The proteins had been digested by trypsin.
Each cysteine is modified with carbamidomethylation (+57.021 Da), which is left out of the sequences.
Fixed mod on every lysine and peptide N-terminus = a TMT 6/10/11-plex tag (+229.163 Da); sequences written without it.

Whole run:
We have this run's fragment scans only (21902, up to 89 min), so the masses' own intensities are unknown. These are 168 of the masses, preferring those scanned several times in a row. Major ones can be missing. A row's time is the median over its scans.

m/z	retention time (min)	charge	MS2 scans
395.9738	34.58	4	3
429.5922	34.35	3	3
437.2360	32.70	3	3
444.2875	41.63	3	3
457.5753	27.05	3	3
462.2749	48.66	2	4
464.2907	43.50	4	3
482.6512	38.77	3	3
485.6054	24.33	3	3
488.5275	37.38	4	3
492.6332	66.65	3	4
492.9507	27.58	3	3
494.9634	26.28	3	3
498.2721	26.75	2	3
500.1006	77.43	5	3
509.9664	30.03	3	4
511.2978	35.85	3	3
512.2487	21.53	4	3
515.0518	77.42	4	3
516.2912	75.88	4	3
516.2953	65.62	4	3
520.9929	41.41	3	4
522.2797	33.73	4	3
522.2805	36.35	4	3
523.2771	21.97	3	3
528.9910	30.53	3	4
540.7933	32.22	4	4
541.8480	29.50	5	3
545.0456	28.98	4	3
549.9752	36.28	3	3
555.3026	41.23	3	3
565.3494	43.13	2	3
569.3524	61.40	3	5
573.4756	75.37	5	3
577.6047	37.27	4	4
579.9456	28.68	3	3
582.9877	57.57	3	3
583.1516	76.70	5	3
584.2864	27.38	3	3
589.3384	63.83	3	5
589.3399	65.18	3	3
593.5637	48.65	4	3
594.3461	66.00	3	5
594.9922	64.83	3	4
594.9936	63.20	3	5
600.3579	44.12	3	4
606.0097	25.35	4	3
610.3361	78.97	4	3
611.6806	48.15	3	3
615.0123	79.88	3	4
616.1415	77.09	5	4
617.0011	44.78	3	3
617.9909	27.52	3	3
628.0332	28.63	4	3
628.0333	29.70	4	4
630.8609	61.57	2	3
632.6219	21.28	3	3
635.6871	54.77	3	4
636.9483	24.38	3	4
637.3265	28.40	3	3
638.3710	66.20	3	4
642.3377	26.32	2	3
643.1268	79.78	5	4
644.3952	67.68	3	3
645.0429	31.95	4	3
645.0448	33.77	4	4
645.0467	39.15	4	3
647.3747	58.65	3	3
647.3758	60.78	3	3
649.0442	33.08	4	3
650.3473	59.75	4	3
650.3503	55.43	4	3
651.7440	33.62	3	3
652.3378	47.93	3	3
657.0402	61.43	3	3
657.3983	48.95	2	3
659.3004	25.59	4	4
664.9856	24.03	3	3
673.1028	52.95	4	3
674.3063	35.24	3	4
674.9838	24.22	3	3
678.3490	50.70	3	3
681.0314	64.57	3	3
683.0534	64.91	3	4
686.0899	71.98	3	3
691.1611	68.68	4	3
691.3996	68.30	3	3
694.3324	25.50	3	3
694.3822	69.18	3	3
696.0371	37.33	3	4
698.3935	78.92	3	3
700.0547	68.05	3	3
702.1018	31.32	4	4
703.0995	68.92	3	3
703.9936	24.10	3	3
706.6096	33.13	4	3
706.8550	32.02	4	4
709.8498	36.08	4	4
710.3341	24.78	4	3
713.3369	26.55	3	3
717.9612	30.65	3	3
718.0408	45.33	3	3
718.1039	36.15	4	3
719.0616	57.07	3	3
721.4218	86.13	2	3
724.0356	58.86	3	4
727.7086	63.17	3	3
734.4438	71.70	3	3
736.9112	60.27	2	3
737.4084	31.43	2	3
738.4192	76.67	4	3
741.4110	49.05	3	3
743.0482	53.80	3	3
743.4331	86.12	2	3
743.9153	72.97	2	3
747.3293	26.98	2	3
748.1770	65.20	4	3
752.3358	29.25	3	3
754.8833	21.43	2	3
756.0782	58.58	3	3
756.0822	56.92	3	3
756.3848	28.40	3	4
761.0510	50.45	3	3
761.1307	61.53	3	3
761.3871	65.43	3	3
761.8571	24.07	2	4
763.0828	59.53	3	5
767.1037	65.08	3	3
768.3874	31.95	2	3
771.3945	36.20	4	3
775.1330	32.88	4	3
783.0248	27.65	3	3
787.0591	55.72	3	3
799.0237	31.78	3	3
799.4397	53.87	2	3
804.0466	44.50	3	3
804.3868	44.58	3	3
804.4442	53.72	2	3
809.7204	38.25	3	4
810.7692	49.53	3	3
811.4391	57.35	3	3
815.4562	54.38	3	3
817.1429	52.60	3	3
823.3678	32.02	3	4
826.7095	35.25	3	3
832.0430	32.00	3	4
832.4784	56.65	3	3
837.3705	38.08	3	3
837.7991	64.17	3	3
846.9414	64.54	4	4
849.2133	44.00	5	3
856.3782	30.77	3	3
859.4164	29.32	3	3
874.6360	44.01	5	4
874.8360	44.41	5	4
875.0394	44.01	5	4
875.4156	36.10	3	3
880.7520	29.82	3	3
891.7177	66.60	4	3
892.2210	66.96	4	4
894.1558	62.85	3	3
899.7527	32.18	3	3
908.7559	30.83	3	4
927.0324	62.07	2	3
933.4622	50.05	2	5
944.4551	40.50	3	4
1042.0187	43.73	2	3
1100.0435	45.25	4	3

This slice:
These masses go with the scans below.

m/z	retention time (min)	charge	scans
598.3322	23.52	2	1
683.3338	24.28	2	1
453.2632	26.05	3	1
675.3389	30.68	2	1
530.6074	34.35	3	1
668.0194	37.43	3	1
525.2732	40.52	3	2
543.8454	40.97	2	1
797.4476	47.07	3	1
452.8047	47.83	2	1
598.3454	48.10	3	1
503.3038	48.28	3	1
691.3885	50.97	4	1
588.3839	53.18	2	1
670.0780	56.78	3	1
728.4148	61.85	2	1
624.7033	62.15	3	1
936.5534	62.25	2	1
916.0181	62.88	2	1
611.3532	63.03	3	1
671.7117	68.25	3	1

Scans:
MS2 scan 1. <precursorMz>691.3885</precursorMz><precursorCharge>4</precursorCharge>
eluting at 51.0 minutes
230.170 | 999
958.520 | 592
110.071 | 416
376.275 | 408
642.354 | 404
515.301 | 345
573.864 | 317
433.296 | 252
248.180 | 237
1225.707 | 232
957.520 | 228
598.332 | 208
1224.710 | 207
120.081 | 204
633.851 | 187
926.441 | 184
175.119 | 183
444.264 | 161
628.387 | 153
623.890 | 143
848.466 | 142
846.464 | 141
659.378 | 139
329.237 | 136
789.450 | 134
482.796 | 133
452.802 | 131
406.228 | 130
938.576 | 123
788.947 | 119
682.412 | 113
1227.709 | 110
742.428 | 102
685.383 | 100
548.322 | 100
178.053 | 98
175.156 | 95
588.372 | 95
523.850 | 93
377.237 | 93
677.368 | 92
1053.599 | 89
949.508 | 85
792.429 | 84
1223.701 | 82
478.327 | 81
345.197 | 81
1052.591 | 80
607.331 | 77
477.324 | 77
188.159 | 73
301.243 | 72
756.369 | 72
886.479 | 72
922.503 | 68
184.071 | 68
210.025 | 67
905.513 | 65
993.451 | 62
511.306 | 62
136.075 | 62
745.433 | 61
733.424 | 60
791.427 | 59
Potential peptides: {"GLDINSGALDSNEAEAEIKK as its M+1 isotope": "very strong, 99%"}
Matched peaks:
mz,ion
230.17,tag ion
958.52,y14-NH3++
376.28,y1
515.30,b3
957.52,b8
628.39,b4
623.89,y7++
846.46,y11++
789.45,y10++ M+1
788.95,y10++
742.43,b5
588.37,y6++
523.85,y5++
1053.60,b9-H2O M+1
1052.59,b9-H2O
886.48,b7
745.43,y9++

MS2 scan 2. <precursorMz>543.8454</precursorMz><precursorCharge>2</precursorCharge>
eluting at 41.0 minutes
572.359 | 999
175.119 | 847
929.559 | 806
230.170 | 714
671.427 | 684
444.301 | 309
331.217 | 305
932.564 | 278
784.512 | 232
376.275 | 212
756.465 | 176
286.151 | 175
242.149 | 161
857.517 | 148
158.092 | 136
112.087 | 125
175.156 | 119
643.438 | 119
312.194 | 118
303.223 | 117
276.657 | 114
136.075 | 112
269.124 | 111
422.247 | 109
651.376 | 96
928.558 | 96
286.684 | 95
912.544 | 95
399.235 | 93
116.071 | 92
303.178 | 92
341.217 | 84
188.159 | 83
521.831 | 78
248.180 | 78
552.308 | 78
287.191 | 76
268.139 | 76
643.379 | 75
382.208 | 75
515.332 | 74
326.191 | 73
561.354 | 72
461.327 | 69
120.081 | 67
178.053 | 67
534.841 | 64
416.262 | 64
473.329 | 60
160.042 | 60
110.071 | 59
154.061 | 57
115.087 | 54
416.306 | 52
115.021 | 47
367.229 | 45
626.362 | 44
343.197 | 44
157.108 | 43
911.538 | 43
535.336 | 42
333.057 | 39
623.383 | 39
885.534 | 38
Potential peptides: {"TIQVLQR": "very strong, 98%"}
Matched peaks:
mz,ion
572.36,b3
175.12,y1
230.17,tag ion
671.43,b4
444.30,b2
331.22,b1
784.51,b5
756.47,y6
286.15,y2-NH3
242.15,int. IQ
158.09,y1-NH3
112.09,immonium R-NH3
303.22,a1
399.24,y3-NH3
303.18,y2
341.22,int. IQV
515.33,y4
534.84,p-H2O++
416.26,y3
416.31,a2
626.36,y5-NH3
157.11,y1-H2O
535.34,p-NH3++

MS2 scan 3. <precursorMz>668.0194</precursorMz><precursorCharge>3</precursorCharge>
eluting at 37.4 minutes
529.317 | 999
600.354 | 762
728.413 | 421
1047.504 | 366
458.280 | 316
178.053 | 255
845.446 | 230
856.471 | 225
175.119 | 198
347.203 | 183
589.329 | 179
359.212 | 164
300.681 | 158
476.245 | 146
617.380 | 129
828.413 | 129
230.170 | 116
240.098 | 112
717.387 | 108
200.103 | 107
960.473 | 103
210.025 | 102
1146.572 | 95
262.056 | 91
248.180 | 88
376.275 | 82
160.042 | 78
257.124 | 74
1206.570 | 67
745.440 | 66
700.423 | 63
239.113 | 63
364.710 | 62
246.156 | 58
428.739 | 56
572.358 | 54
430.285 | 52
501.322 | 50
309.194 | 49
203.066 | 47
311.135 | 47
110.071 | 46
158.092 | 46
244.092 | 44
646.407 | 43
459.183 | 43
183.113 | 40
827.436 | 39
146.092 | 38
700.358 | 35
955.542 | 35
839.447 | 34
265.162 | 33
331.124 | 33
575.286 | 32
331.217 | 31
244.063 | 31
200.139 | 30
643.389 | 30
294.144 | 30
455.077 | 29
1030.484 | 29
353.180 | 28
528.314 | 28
Potential peptides: {"EVAAQQVSDQQLETAR": "very strong, 99%"}
Matched peaks:
mz,ion
529.32,b3
600.35,b4
728.41,b5
1047.50,y9
458.28,b2
845.45,y7
856.47,b6
175.12,y1
347.20,y3
589.33,y5
359.21,b1
476.25,y4
828.41,y7-NH3
230.17,tag ion
717.39,y6
200.10,int. AQ
960.47,y8
1146.57,y10
257.12,int. QQ
700.42,a5
246.16,y2
572.36,a4
430.29,a2
501.32,a3
203.07,int. SD
158.09,y1-NH3
244.09,int. DQ
459.18,int. SDQQ
827.44,y7-H2O
700.36,y6-NH3
955.54,b7
839.45,b6-NH3
331.12,int. SDQ
331.22,a1
1030.48,y9-NH3

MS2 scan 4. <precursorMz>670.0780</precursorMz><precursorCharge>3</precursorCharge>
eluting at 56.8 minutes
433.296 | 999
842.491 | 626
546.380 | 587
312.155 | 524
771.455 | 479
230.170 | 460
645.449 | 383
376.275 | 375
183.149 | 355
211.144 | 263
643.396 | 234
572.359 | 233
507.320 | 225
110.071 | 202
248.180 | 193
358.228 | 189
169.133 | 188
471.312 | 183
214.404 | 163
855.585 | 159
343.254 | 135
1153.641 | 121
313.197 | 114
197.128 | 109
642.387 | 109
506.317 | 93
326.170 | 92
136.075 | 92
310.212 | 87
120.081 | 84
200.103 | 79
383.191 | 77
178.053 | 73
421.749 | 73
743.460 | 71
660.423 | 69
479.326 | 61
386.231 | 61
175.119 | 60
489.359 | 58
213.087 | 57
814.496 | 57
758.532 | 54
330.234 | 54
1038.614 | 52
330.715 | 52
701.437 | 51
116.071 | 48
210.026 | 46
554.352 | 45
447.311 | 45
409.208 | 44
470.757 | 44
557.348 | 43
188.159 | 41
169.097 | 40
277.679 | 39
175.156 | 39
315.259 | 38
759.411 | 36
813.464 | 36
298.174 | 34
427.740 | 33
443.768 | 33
Potential peptides: {"QLTAQAPVDPIVLGK": "very strong, 99%"}
Matched peaks:
mz,ion
433.30,y2
842.49,b6
546.38,y3
312.16,int. PVD
771.46,b5
230.17,tag ion
645.45,y4
376.28,y1
183.15,int. PI-CO
211.14,int. PI
643.40,b4
572.36,b3
358.23,b1
169.13,int. PV-CO
471.31,b2
855.59,y6
1153.64,b9
197.13,int. PV
326.17,int. DPI
310.21,int. PIV
200.10,int. AQ
383.19,int. APVD
743.46,a5
213.09,int. DP
814.50,a6
758.53,y5
330.23,a1
1038.61,b8
554.35,b3-H2O
409.21,int. PVDP
169.10,int. AP

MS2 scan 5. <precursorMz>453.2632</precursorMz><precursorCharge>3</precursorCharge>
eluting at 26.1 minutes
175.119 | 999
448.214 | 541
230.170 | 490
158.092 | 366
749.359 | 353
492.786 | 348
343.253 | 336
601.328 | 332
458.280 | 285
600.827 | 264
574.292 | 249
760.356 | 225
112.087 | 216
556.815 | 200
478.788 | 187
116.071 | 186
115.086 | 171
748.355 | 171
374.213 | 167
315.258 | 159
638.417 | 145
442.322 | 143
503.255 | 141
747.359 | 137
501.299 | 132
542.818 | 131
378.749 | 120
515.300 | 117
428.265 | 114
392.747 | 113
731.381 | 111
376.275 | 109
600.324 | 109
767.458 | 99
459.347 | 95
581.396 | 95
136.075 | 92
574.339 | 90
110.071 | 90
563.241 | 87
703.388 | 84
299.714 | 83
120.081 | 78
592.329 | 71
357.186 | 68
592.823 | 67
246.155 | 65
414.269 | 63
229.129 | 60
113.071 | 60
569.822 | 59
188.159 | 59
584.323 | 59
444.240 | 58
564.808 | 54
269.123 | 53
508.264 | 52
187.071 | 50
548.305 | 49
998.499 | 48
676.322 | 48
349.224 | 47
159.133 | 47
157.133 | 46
Potential peptides: {"IVRGEAEQAR": "very strong, 99%"}
Matched peaks:
mz,ion
175.12,y1
230.17,tag ion
158.09,y1-NH3
492.79,b7++
343.25,b1
574.29,y5
760.36,y7
112.09,immonium R-NH3
556.82,b8++
374.21,y3
315.26,a1
638.42,b4-NH3
442.32,b2
503.26,y4
428.27,b6++
392.75,b5++
767.46,b5-NH3
581.40,b3-NH3
299.71,b3++
592.33,b9++
357.19,y3-NH3
246.16,y2
229.13,y2-NH3
508.26,y9++
187.07,int. GE
548.31,b8-NH3++
998.50,y9-NH3

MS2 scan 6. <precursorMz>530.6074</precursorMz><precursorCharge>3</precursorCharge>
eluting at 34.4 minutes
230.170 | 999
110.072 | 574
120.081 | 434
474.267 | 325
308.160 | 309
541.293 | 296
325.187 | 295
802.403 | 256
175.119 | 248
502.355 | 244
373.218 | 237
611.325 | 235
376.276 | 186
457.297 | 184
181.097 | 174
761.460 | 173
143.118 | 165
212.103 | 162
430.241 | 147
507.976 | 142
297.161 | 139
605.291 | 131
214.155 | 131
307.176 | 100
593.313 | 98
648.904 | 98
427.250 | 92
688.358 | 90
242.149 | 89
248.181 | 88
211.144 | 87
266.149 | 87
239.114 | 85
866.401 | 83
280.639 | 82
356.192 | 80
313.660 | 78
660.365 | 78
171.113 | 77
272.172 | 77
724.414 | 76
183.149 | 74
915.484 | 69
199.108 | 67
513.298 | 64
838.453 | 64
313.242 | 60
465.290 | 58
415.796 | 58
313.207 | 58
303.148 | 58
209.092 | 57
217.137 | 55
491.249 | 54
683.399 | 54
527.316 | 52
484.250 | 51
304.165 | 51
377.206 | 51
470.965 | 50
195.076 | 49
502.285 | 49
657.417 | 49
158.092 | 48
Potential peptides: {"M[Oxidation]NNFNLHTPTR": "very strong, 99%"}
Matched peaks:
mz,ion
230.17,tag ion
110.07,immonium H
120.08,immonium F
474.27,y4
541.29,b3-CH4SO
802.40,b5-CH4SO
175.12,y1
373.22,y3
611.33,y5
297.16,y5-H2O++
605.29,b3
593.31,y5-H2O
427.25,b2-CH4SO
688.36,b4-CH4SO
866.40,b5
356.19,y3-NH3
724.41,y6
915.48,b6-CH4SO
838.45,y7
491.25,b2
377.21,b1
158.09,y1-NH3

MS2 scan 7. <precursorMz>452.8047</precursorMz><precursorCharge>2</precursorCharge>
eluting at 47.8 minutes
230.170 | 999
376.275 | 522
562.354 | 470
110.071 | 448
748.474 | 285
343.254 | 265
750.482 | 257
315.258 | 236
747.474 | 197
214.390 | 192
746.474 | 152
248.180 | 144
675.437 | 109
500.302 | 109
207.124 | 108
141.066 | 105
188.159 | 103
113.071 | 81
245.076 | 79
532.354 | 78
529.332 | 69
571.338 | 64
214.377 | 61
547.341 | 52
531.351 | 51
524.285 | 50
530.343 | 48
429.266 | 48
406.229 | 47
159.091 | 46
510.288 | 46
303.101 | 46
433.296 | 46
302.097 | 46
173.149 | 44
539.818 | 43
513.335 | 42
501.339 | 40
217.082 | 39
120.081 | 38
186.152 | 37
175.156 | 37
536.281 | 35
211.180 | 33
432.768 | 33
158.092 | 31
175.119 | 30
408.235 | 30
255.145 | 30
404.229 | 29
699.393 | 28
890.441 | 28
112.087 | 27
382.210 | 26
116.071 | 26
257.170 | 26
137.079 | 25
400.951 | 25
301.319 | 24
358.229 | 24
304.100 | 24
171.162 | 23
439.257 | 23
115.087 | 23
Potential peptides: not identified

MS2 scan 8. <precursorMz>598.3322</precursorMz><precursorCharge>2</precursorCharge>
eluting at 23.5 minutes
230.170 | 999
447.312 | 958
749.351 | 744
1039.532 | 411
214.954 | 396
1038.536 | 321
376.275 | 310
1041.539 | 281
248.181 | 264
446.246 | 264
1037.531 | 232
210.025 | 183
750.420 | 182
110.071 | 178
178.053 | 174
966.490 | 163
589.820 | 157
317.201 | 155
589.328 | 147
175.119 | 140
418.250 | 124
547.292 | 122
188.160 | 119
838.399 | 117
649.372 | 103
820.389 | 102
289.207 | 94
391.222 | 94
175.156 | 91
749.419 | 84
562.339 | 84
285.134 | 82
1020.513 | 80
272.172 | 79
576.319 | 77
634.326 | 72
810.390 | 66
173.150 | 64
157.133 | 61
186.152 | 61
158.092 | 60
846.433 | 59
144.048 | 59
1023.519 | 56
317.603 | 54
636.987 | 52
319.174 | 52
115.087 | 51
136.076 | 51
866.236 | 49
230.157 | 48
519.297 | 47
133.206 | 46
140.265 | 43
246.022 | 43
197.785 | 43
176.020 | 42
Potential peptides: {"SETSDAK": "very strong, 99%"}
Matched peaks:
mz,ion
230.17,tag ion
447.31,y2
749.35,b5
376.28,y1
446.25,b2
750.42,y5
589.82,p-NH3++
317.20,b1
589.33,p-H2O++
418.25,a2
547.29,b3
649.37,y4
820.39,b6
289.21,a1
562.34,y3
634.33,b4
519.30,a3

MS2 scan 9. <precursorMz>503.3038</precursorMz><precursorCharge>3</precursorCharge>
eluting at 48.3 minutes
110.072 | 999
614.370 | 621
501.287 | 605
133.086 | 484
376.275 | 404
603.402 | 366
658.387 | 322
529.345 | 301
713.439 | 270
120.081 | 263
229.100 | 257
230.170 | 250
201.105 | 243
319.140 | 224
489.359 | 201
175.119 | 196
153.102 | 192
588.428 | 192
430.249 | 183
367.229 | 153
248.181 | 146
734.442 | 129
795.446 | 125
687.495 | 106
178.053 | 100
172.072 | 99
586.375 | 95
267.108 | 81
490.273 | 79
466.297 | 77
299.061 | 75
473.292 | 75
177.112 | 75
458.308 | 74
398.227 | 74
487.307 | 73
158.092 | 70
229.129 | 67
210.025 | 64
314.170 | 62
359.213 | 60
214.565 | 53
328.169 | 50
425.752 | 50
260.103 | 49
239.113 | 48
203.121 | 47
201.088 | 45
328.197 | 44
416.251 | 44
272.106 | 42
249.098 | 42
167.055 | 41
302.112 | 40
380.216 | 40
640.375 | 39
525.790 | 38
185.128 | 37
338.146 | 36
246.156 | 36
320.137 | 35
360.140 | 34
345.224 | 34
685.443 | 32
Potential peptides: {"HLESVVTHK": "moderate, 75%"}
Matched peaks:
mz,ion
110.07,immonium H
614.37,y3
376.28,y1
713.44,y4
367.23,b1
795.45,b5
398.23,b5++

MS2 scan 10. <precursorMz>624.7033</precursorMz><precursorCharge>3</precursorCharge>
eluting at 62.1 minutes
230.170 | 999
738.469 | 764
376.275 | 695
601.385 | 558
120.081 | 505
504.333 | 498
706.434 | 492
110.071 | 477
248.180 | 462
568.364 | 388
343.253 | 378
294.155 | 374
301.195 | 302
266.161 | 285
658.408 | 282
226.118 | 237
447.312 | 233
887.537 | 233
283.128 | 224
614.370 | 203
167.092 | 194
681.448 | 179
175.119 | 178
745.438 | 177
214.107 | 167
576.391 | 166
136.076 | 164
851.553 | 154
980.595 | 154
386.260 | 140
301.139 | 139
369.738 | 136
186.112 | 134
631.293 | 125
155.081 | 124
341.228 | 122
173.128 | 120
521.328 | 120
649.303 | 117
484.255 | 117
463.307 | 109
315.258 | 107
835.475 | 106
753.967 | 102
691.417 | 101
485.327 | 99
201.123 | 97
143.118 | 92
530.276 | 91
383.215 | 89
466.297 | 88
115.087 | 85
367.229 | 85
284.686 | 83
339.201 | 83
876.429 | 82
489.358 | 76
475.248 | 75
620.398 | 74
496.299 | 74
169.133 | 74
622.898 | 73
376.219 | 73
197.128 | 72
Potential peptides: {"LPQLGIEFSGPGAK": "very strong, 99%"}
Matched peaks:
mz,ion
230.17,tag ion
738.47,b5
376.28,y1
601.39,y4
120.08,immonium F
504.33,y3
568.36,b3
343.25,b1
301.20,y4++
658.41,y5
226.12,int. PGA
447.31,y2
681.45,b4
745.44,y6
851.55,b6
980.60,b7
315.26,a1
339.20,int. PQL

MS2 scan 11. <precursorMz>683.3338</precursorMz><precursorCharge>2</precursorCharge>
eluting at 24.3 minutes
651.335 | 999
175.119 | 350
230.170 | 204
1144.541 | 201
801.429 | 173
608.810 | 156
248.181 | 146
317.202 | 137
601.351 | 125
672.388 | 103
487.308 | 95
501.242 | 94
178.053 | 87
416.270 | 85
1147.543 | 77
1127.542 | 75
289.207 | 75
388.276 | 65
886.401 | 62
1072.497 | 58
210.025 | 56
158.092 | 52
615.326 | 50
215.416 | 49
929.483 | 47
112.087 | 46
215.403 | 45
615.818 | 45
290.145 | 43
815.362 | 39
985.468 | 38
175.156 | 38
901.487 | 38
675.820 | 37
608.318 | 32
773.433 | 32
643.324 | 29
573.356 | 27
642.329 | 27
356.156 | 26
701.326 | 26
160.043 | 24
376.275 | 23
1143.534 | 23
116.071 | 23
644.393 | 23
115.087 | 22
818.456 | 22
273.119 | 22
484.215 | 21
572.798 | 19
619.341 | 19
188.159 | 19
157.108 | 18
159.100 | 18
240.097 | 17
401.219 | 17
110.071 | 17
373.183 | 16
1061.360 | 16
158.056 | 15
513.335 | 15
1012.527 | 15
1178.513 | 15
Potential peptides: {"SVANAEQM[Oxidation]DR": "very strong, 99%"}
Matched peaks:
mz,ion
651.34,p-CH4SO++
175.12,y1
230.17,tag ion
801.43,b6
317.20,b1
601.35,b4
672.39,b5
487.31,b3
501.24,y4-CH4SO
416.27,b2
289.21,a1
388.28,a2
886.40,y8-CH4SO
158.09,y1-NH3
929.48,b7
112.09,immonium R-NH3
290.15,y2
815.36,y7-CH4SO
985.47,y9-CH4SO
773.43,a6
573.36,a4
701.33,y6-CH4SO
644.39,a5
273.12,y2-NH3
157.11,y1-H2O
373.18,y3-CH4SO
1012.53,b8-CH4SO

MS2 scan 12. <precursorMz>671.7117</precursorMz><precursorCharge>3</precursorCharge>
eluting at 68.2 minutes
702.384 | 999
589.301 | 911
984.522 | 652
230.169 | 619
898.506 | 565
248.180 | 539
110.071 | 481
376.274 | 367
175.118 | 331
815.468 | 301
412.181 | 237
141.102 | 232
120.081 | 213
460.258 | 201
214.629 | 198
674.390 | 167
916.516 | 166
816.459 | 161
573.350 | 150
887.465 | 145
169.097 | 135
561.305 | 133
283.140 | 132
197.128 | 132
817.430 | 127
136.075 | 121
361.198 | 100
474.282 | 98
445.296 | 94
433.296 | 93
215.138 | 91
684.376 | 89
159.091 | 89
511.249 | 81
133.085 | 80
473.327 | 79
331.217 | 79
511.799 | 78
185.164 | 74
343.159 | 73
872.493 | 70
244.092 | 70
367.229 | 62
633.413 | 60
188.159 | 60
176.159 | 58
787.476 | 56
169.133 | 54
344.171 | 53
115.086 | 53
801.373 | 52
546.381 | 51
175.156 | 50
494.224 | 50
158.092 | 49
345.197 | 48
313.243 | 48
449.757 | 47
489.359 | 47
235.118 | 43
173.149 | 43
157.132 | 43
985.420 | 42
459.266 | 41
Potential peptides: {"TEELLTLPANEVLWR": "very strong, 99%"}
Matched peaks:
mz,ion
702.38,b4
589.30,b3
984.52,y8
230.17,tag ion
898.51,b6-H2O
175.12,y1
815.47,b5
412.18,int. PANE
141.10,int. PA-CO
460.26,b2
674.39,a4
916.52,b6
573.35,y4
887.47,y7
169.10,int. PA
561.31,a3
283.14,int. PAN
197.13,int. LT-H2O
361.20,y2
474.28,y3
215.14,int. LT
684.38,b4-H2O
159.09,immonium W
511.25,int. PANEV
331.22,b1
343.16,int. NEV
244.09,int. NE
787.48,a5
344.17,y2-NH3
158.09,y1-NH3

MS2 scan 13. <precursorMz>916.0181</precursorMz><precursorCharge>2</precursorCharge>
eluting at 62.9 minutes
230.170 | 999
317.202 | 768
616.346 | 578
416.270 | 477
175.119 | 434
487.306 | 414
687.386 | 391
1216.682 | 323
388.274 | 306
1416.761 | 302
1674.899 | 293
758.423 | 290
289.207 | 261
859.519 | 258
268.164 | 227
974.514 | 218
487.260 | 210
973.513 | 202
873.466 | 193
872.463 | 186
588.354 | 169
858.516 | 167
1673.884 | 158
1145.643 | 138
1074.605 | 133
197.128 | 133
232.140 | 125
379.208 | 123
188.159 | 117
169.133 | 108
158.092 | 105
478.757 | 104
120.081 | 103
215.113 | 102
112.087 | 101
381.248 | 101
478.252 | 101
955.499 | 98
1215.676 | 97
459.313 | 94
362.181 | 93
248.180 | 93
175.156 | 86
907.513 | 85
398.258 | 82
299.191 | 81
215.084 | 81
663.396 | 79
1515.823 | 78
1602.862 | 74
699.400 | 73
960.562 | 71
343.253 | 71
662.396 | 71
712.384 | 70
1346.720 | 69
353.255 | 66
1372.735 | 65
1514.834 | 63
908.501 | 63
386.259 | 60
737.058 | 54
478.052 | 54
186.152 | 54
Potential peptides: {"SVAEAANTPVALVFGR": "very strong, 99%"}
Matched peaks:
mz,ion
230.17,tag ion
317.20,b1
616.35,b4
416.27,b2
175.12,y1
487.31,b3
687.39,b5
388.27,a2
758.42,b6
289.21,a1
268.16,int. PVA
974.51,b8 M+1
973.51,b8
873.47,b7 M+1
872.46,b7
588.35,a4
858.52,y8
197.13,int. PV
232.14,y2
379.21,y3
169.13,int. PV-CO
158.09,y1-NH3
120.08,immonium F
215.11,y2-NH3
112.09,immonium R-NH3
381.25,int. PVAL
955.50,b8-H2O
1215.68,y12
459.31,a3
362.18,y3-NH3
398.26,b2-H2O
662.40,y6
1514.83,y15

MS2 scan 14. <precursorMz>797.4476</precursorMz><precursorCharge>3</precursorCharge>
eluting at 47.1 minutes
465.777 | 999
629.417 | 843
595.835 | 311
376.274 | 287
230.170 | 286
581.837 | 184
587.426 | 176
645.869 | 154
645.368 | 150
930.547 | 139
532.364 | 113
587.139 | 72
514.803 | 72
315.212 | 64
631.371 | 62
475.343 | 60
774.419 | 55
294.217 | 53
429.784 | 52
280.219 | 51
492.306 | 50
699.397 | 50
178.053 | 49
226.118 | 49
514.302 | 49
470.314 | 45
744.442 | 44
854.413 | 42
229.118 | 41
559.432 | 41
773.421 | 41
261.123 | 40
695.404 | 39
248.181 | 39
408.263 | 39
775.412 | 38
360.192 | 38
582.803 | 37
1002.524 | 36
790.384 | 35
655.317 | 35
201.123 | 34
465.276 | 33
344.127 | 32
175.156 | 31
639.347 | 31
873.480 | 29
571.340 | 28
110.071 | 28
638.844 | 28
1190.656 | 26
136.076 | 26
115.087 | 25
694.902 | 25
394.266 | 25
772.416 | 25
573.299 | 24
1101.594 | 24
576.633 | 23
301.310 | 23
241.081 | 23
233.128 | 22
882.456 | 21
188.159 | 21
Potential peptides: {"KPMDPYVVEEDPGVK": "very strong, 99%"}
Matched peaks:
mz,ion
465.78,b4++
629.42,y4
595.84,b6++
376.27,y1
230.17,tag ion
587.43,b1
645.87,b7++ M+1
645.37,b7++
930.55,b4
532.36,y3
315.21,y4++
475.34,y2
294.22,b1++
514.30,b5++
744.44,y5
229.12,int. VE
559.43,a1
261.12,int. PY
695.40,b8++ M+1
408.26,b3++
360.19,int. PYV
1002.52,y7
201.12,int. VE-CO
344.13,int. PMD
873.48,y6
1190.66,b6
136.08,immonium Y
694.90,b8++
1101.59,y8
233.13,int. PY-CO

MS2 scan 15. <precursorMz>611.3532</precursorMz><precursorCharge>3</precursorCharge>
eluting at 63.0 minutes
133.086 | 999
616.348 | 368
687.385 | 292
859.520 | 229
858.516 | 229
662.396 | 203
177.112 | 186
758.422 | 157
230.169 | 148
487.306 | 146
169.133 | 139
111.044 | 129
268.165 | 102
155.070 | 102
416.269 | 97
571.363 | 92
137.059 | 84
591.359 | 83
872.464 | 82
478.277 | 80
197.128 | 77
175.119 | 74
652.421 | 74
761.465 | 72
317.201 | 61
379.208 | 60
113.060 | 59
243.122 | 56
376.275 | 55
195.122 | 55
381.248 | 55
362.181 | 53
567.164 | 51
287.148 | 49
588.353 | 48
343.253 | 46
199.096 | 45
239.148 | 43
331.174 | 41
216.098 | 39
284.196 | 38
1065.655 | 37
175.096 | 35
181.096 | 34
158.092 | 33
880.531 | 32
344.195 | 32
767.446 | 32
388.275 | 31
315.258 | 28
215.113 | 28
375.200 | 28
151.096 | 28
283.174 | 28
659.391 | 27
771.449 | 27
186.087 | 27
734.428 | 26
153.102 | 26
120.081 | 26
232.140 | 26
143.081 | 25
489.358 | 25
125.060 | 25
Potential peptides: {"SVAEAANTPVALVFGR as its M+1 isotope": "strong, 90%"}
Matched peaks:
mz,ion
616.35,b4
687.39,b5
859.52,y8 M+1
858.52,y8
662.40,y6
758.42,b6
230.17,tag ion
487.31,b3
268.17,int. PVA
416.27,b2
591.36,y5
872.46,b7
478.28,y4
175.12,y1
761.47,y7
317.20,b1
379.21,y3
381.25,int. PVAL
362.18,y3-NH3
588.35,a4
284.20,int. VAL
158.09,y1-NH3
388.28,a2
215.11,y2-NH3
659.39,a5
120.08,immonium F
232.14,y2

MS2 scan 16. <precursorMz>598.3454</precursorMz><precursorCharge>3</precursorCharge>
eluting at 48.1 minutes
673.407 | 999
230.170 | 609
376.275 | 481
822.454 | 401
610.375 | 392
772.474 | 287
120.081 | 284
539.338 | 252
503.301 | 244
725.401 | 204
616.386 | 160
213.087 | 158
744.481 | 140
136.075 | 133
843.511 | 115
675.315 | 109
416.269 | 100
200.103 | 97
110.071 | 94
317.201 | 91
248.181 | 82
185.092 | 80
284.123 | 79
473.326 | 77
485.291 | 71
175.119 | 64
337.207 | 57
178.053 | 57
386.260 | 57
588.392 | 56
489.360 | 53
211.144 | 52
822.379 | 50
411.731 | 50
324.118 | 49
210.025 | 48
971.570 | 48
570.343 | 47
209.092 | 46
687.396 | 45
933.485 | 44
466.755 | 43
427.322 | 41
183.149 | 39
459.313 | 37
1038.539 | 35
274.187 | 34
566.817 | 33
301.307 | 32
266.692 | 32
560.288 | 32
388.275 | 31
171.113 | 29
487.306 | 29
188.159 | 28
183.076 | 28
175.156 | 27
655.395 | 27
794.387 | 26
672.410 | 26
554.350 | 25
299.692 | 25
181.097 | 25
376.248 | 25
Potential peptides: {"SVSLGVAQPDAYK": "very strong, 99%"}
Matched peaks:
mz,ion
673.41,b5
230.17,tag ion
376.28,y1
822.45,y5
610.38,y3
772.47,b6
539.34,y2
503.30,b3
725.40,y4
616.39,b4
213.09,int. PD
744.48,a6
136.08,immonium Y
843.51,b7
416.27,b2
200.10,int. AQ
317.20,b1
185.09,int. PD-CO
284.12,int. PDA
485.29,b3-H2O
588.39,a4
411.73,y5++
971.57,b8
933.49,y6-NH3
466.76,y6-H2O++
388.28,a2
171.11,int. LG
655.40,b5-H2O

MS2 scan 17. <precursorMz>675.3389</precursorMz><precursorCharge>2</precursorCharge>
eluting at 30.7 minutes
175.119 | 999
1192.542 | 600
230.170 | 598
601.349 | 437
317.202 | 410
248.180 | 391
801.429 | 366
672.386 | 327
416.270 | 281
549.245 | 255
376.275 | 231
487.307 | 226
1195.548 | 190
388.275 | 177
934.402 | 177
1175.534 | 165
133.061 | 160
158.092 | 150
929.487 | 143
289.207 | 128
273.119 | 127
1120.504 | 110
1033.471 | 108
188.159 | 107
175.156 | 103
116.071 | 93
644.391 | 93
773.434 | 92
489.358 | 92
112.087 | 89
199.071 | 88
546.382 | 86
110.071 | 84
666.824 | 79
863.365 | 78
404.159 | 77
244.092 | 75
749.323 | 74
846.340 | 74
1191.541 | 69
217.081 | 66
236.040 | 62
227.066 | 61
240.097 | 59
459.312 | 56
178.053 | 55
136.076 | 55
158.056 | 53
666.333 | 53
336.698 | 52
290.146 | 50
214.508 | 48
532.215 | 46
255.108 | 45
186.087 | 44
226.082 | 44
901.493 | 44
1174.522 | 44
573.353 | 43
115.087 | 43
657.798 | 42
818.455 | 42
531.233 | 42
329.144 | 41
Compared with scan 11, this peptide measures about 15.99 Da lighter. Recurring here: that scan's b2, b3, b4, b5, b6, b7, y1 and y2.
Potential peptides: {"SVANAEQMDR": "very strong, 99%"}
Matched peaks:
mz,ion
175.12,y1
230.17,tag ion
601.35,b4
317.20,b1
801.43,b6
672.39,b5
416.27,b2
549.25,y4
487.31,b3
388.28,a2
934.40,y8
158.09,y1-NH3
929.49,b7
289.21,a1
273.12,y2-NH3
1033.47,y9
644.39,a5
773.43,a6
112.09,immonium R-NH3
666.82,p-NH3++
863.37,y7
404.16,y3-NH3
749.32,y6
846.34,y7-NH3
459.31,a3
666.33,p-H2O++
290.15,y2
532.22,y4-NH3
186.09,int. AN
901.49,a7
573.35,a4
531.23,y4-H2O
329.14,int. AEQ

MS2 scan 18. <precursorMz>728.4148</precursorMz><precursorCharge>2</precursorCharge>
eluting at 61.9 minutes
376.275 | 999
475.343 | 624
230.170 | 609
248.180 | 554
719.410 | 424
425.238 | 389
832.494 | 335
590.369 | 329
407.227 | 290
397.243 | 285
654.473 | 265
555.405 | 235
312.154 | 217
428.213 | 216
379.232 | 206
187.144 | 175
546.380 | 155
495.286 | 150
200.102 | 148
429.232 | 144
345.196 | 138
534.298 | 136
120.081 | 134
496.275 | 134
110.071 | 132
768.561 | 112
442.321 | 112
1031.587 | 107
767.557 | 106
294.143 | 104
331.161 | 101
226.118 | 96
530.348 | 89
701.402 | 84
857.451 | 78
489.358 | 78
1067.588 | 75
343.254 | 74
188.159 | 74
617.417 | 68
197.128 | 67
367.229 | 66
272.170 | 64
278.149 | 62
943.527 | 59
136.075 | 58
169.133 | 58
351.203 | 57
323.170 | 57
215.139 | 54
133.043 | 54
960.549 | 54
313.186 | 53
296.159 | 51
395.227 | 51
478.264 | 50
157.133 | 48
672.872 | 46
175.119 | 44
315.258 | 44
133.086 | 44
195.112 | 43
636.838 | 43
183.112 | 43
Potential peptides: {"EHVEDAVAK": "strong, 90%"}
Matched peaks:
mz,ion
376.28,y1
230.17,tag ion
719.41,p-H2O++
546.38,y3
496.28,b2
110.07,immonium H
617.42,y4
943.53,y7-NH3
960.55,y7
478.26,b2-H2O

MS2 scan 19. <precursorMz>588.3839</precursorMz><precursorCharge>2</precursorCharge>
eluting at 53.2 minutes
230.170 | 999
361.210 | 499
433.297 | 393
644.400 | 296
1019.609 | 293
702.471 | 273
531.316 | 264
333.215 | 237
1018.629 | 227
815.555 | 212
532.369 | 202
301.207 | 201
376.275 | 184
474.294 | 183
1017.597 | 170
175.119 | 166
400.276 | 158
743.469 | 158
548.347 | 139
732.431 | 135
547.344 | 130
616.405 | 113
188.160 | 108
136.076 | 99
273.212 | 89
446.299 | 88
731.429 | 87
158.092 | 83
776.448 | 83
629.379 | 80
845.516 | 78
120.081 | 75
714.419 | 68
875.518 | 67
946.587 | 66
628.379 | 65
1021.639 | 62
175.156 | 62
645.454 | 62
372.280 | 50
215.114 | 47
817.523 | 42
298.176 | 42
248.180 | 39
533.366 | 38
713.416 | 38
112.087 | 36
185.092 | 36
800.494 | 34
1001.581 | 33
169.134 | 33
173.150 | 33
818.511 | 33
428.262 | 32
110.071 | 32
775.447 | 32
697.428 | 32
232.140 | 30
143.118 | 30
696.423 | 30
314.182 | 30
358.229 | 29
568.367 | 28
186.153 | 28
Potential peptides: {"MIGLVGK": "very strong, 99%"}
Matched peaks:
mz,ion
230.17,tag ion
361.21,b1
433.30,y2
644.40,b4
702.47,y5
531.32,b3
333.22,a1
815.56,y6
532.37,y3
376.28,y1
474.29,b2
743.47,b5
616.41,a4
446.30,a2
645.45,y4
800.49,b6

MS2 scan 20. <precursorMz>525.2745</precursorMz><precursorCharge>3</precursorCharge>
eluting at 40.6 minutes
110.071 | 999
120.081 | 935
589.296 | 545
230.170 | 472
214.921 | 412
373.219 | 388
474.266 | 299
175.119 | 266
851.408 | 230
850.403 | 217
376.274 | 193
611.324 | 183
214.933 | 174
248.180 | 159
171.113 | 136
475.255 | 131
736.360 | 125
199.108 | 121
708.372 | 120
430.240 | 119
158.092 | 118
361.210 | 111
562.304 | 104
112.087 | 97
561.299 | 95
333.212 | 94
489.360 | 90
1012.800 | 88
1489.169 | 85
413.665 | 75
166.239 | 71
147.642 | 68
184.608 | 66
Against scan 6, this peptide measures about 16.00 Da lighter. Recurring here: scan 6's y1, y3, y4 and y5. Moved by the same mass: that scan's b1 to 361.21, b2 to 475.26, b3 to 589.30, b5 to 850.40.
Potential peptides: {"MNNFNLHTPTR": "very strong, 99%"}
Matched peaks:
mz,ion
110.07,immonium H
120.08,immonium F
589.30,b3
230.17,tag ion
373.22,y3
474.27,y4
175.12,y1
851.41,b5 M+1
850.40,b5
611.32,y5
171.11,int. TP-CO
475.26,b2
736.36,b4
199.11,int. TP
708.37,a4
158.09,y1-NH3
361.21,b1
112.09,immonium R-NH3
561.30,a3
333.21,a1

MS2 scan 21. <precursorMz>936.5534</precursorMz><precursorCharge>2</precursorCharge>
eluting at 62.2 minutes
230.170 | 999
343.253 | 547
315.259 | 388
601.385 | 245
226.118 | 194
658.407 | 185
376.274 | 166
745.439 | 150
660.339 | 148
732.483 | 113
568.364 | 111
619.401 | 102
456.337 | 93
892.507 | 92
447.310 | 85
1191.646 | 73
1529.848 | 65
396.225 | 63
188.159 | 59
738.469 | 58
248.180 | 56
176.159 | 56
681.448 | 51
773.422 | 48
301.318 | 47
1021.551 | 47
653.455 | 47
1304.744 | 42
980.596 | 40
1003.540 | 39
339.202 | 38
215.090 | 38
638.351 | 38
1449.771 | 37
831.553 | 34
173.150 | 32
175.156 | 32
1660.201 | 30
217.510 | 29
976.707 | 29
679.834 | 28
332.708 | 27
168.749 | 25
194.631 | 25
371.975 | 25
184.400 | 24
Same neutral mass as scan 10, in a different charge state and at about the same time. Shared peaks include that scan's b4, b5, b7, y1, y2, y4, y5 and y6.
Potential peptides: {"LPQLGIEFSGPGAK": "very strong, 99%"}
Matched peaks:
mz,ion
230.17,tag ion
343.25,b1
315.26,a1
601.39,y4
226.12,int. PQ
658.41,y5
376.27,y1
745.44,y6
568.36,b3
892.51,y7
447.31,y2
1191.65,y10
1529.85,y13
396.23,int. PQLG
738.47,b5
681.45,b4
1021.55,y8
653.46,a4
1304.74,y11
980.60,b7
1003.54,y8-H2O
339.20,int. PQL
638.35,int. PQLGIE

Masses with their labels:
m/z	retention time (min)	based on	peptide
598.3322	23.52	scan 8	SETSDAK
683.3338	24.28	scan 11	SVANAEQM[Oxidation]DR
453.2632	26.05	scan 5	IVRGEAEQAR
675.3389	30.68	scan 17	SVANAEQMDR
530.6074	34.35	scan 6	M[Oxidation]NNFNLHTPTR
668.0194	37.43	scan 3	EVAAQQVSDQQLETAR
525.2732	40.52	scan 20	MNNFNLHTPTR
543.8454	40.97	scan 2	TIQVLQR
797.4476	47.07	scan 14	KPMDPYVVEEDPGVK
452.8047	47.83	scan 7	no label
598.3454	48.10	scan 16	SVSLGVAQPDAYK
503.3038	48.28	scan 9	HLESVVTHK (uncertain)
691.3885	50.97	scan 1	GLDINSGALDSNEAEAEIKK as its M+1 isotope
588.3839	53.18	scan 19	MIGLVGK
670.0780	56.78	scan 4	QLTAQAPVDPIVLGK
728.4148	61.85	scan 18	EHVEDAVAK
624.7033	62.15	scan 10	LPQLGIEFSGPGAK
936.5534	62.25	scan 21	LPQLGIEFSGPGAK
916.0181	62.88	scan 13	SVAEAANTPVALVFGR
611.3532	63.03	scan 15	SVAEAANTPVALVFGR as its M+1 isotope
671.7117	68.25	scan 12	TEELLTLPANEVLWR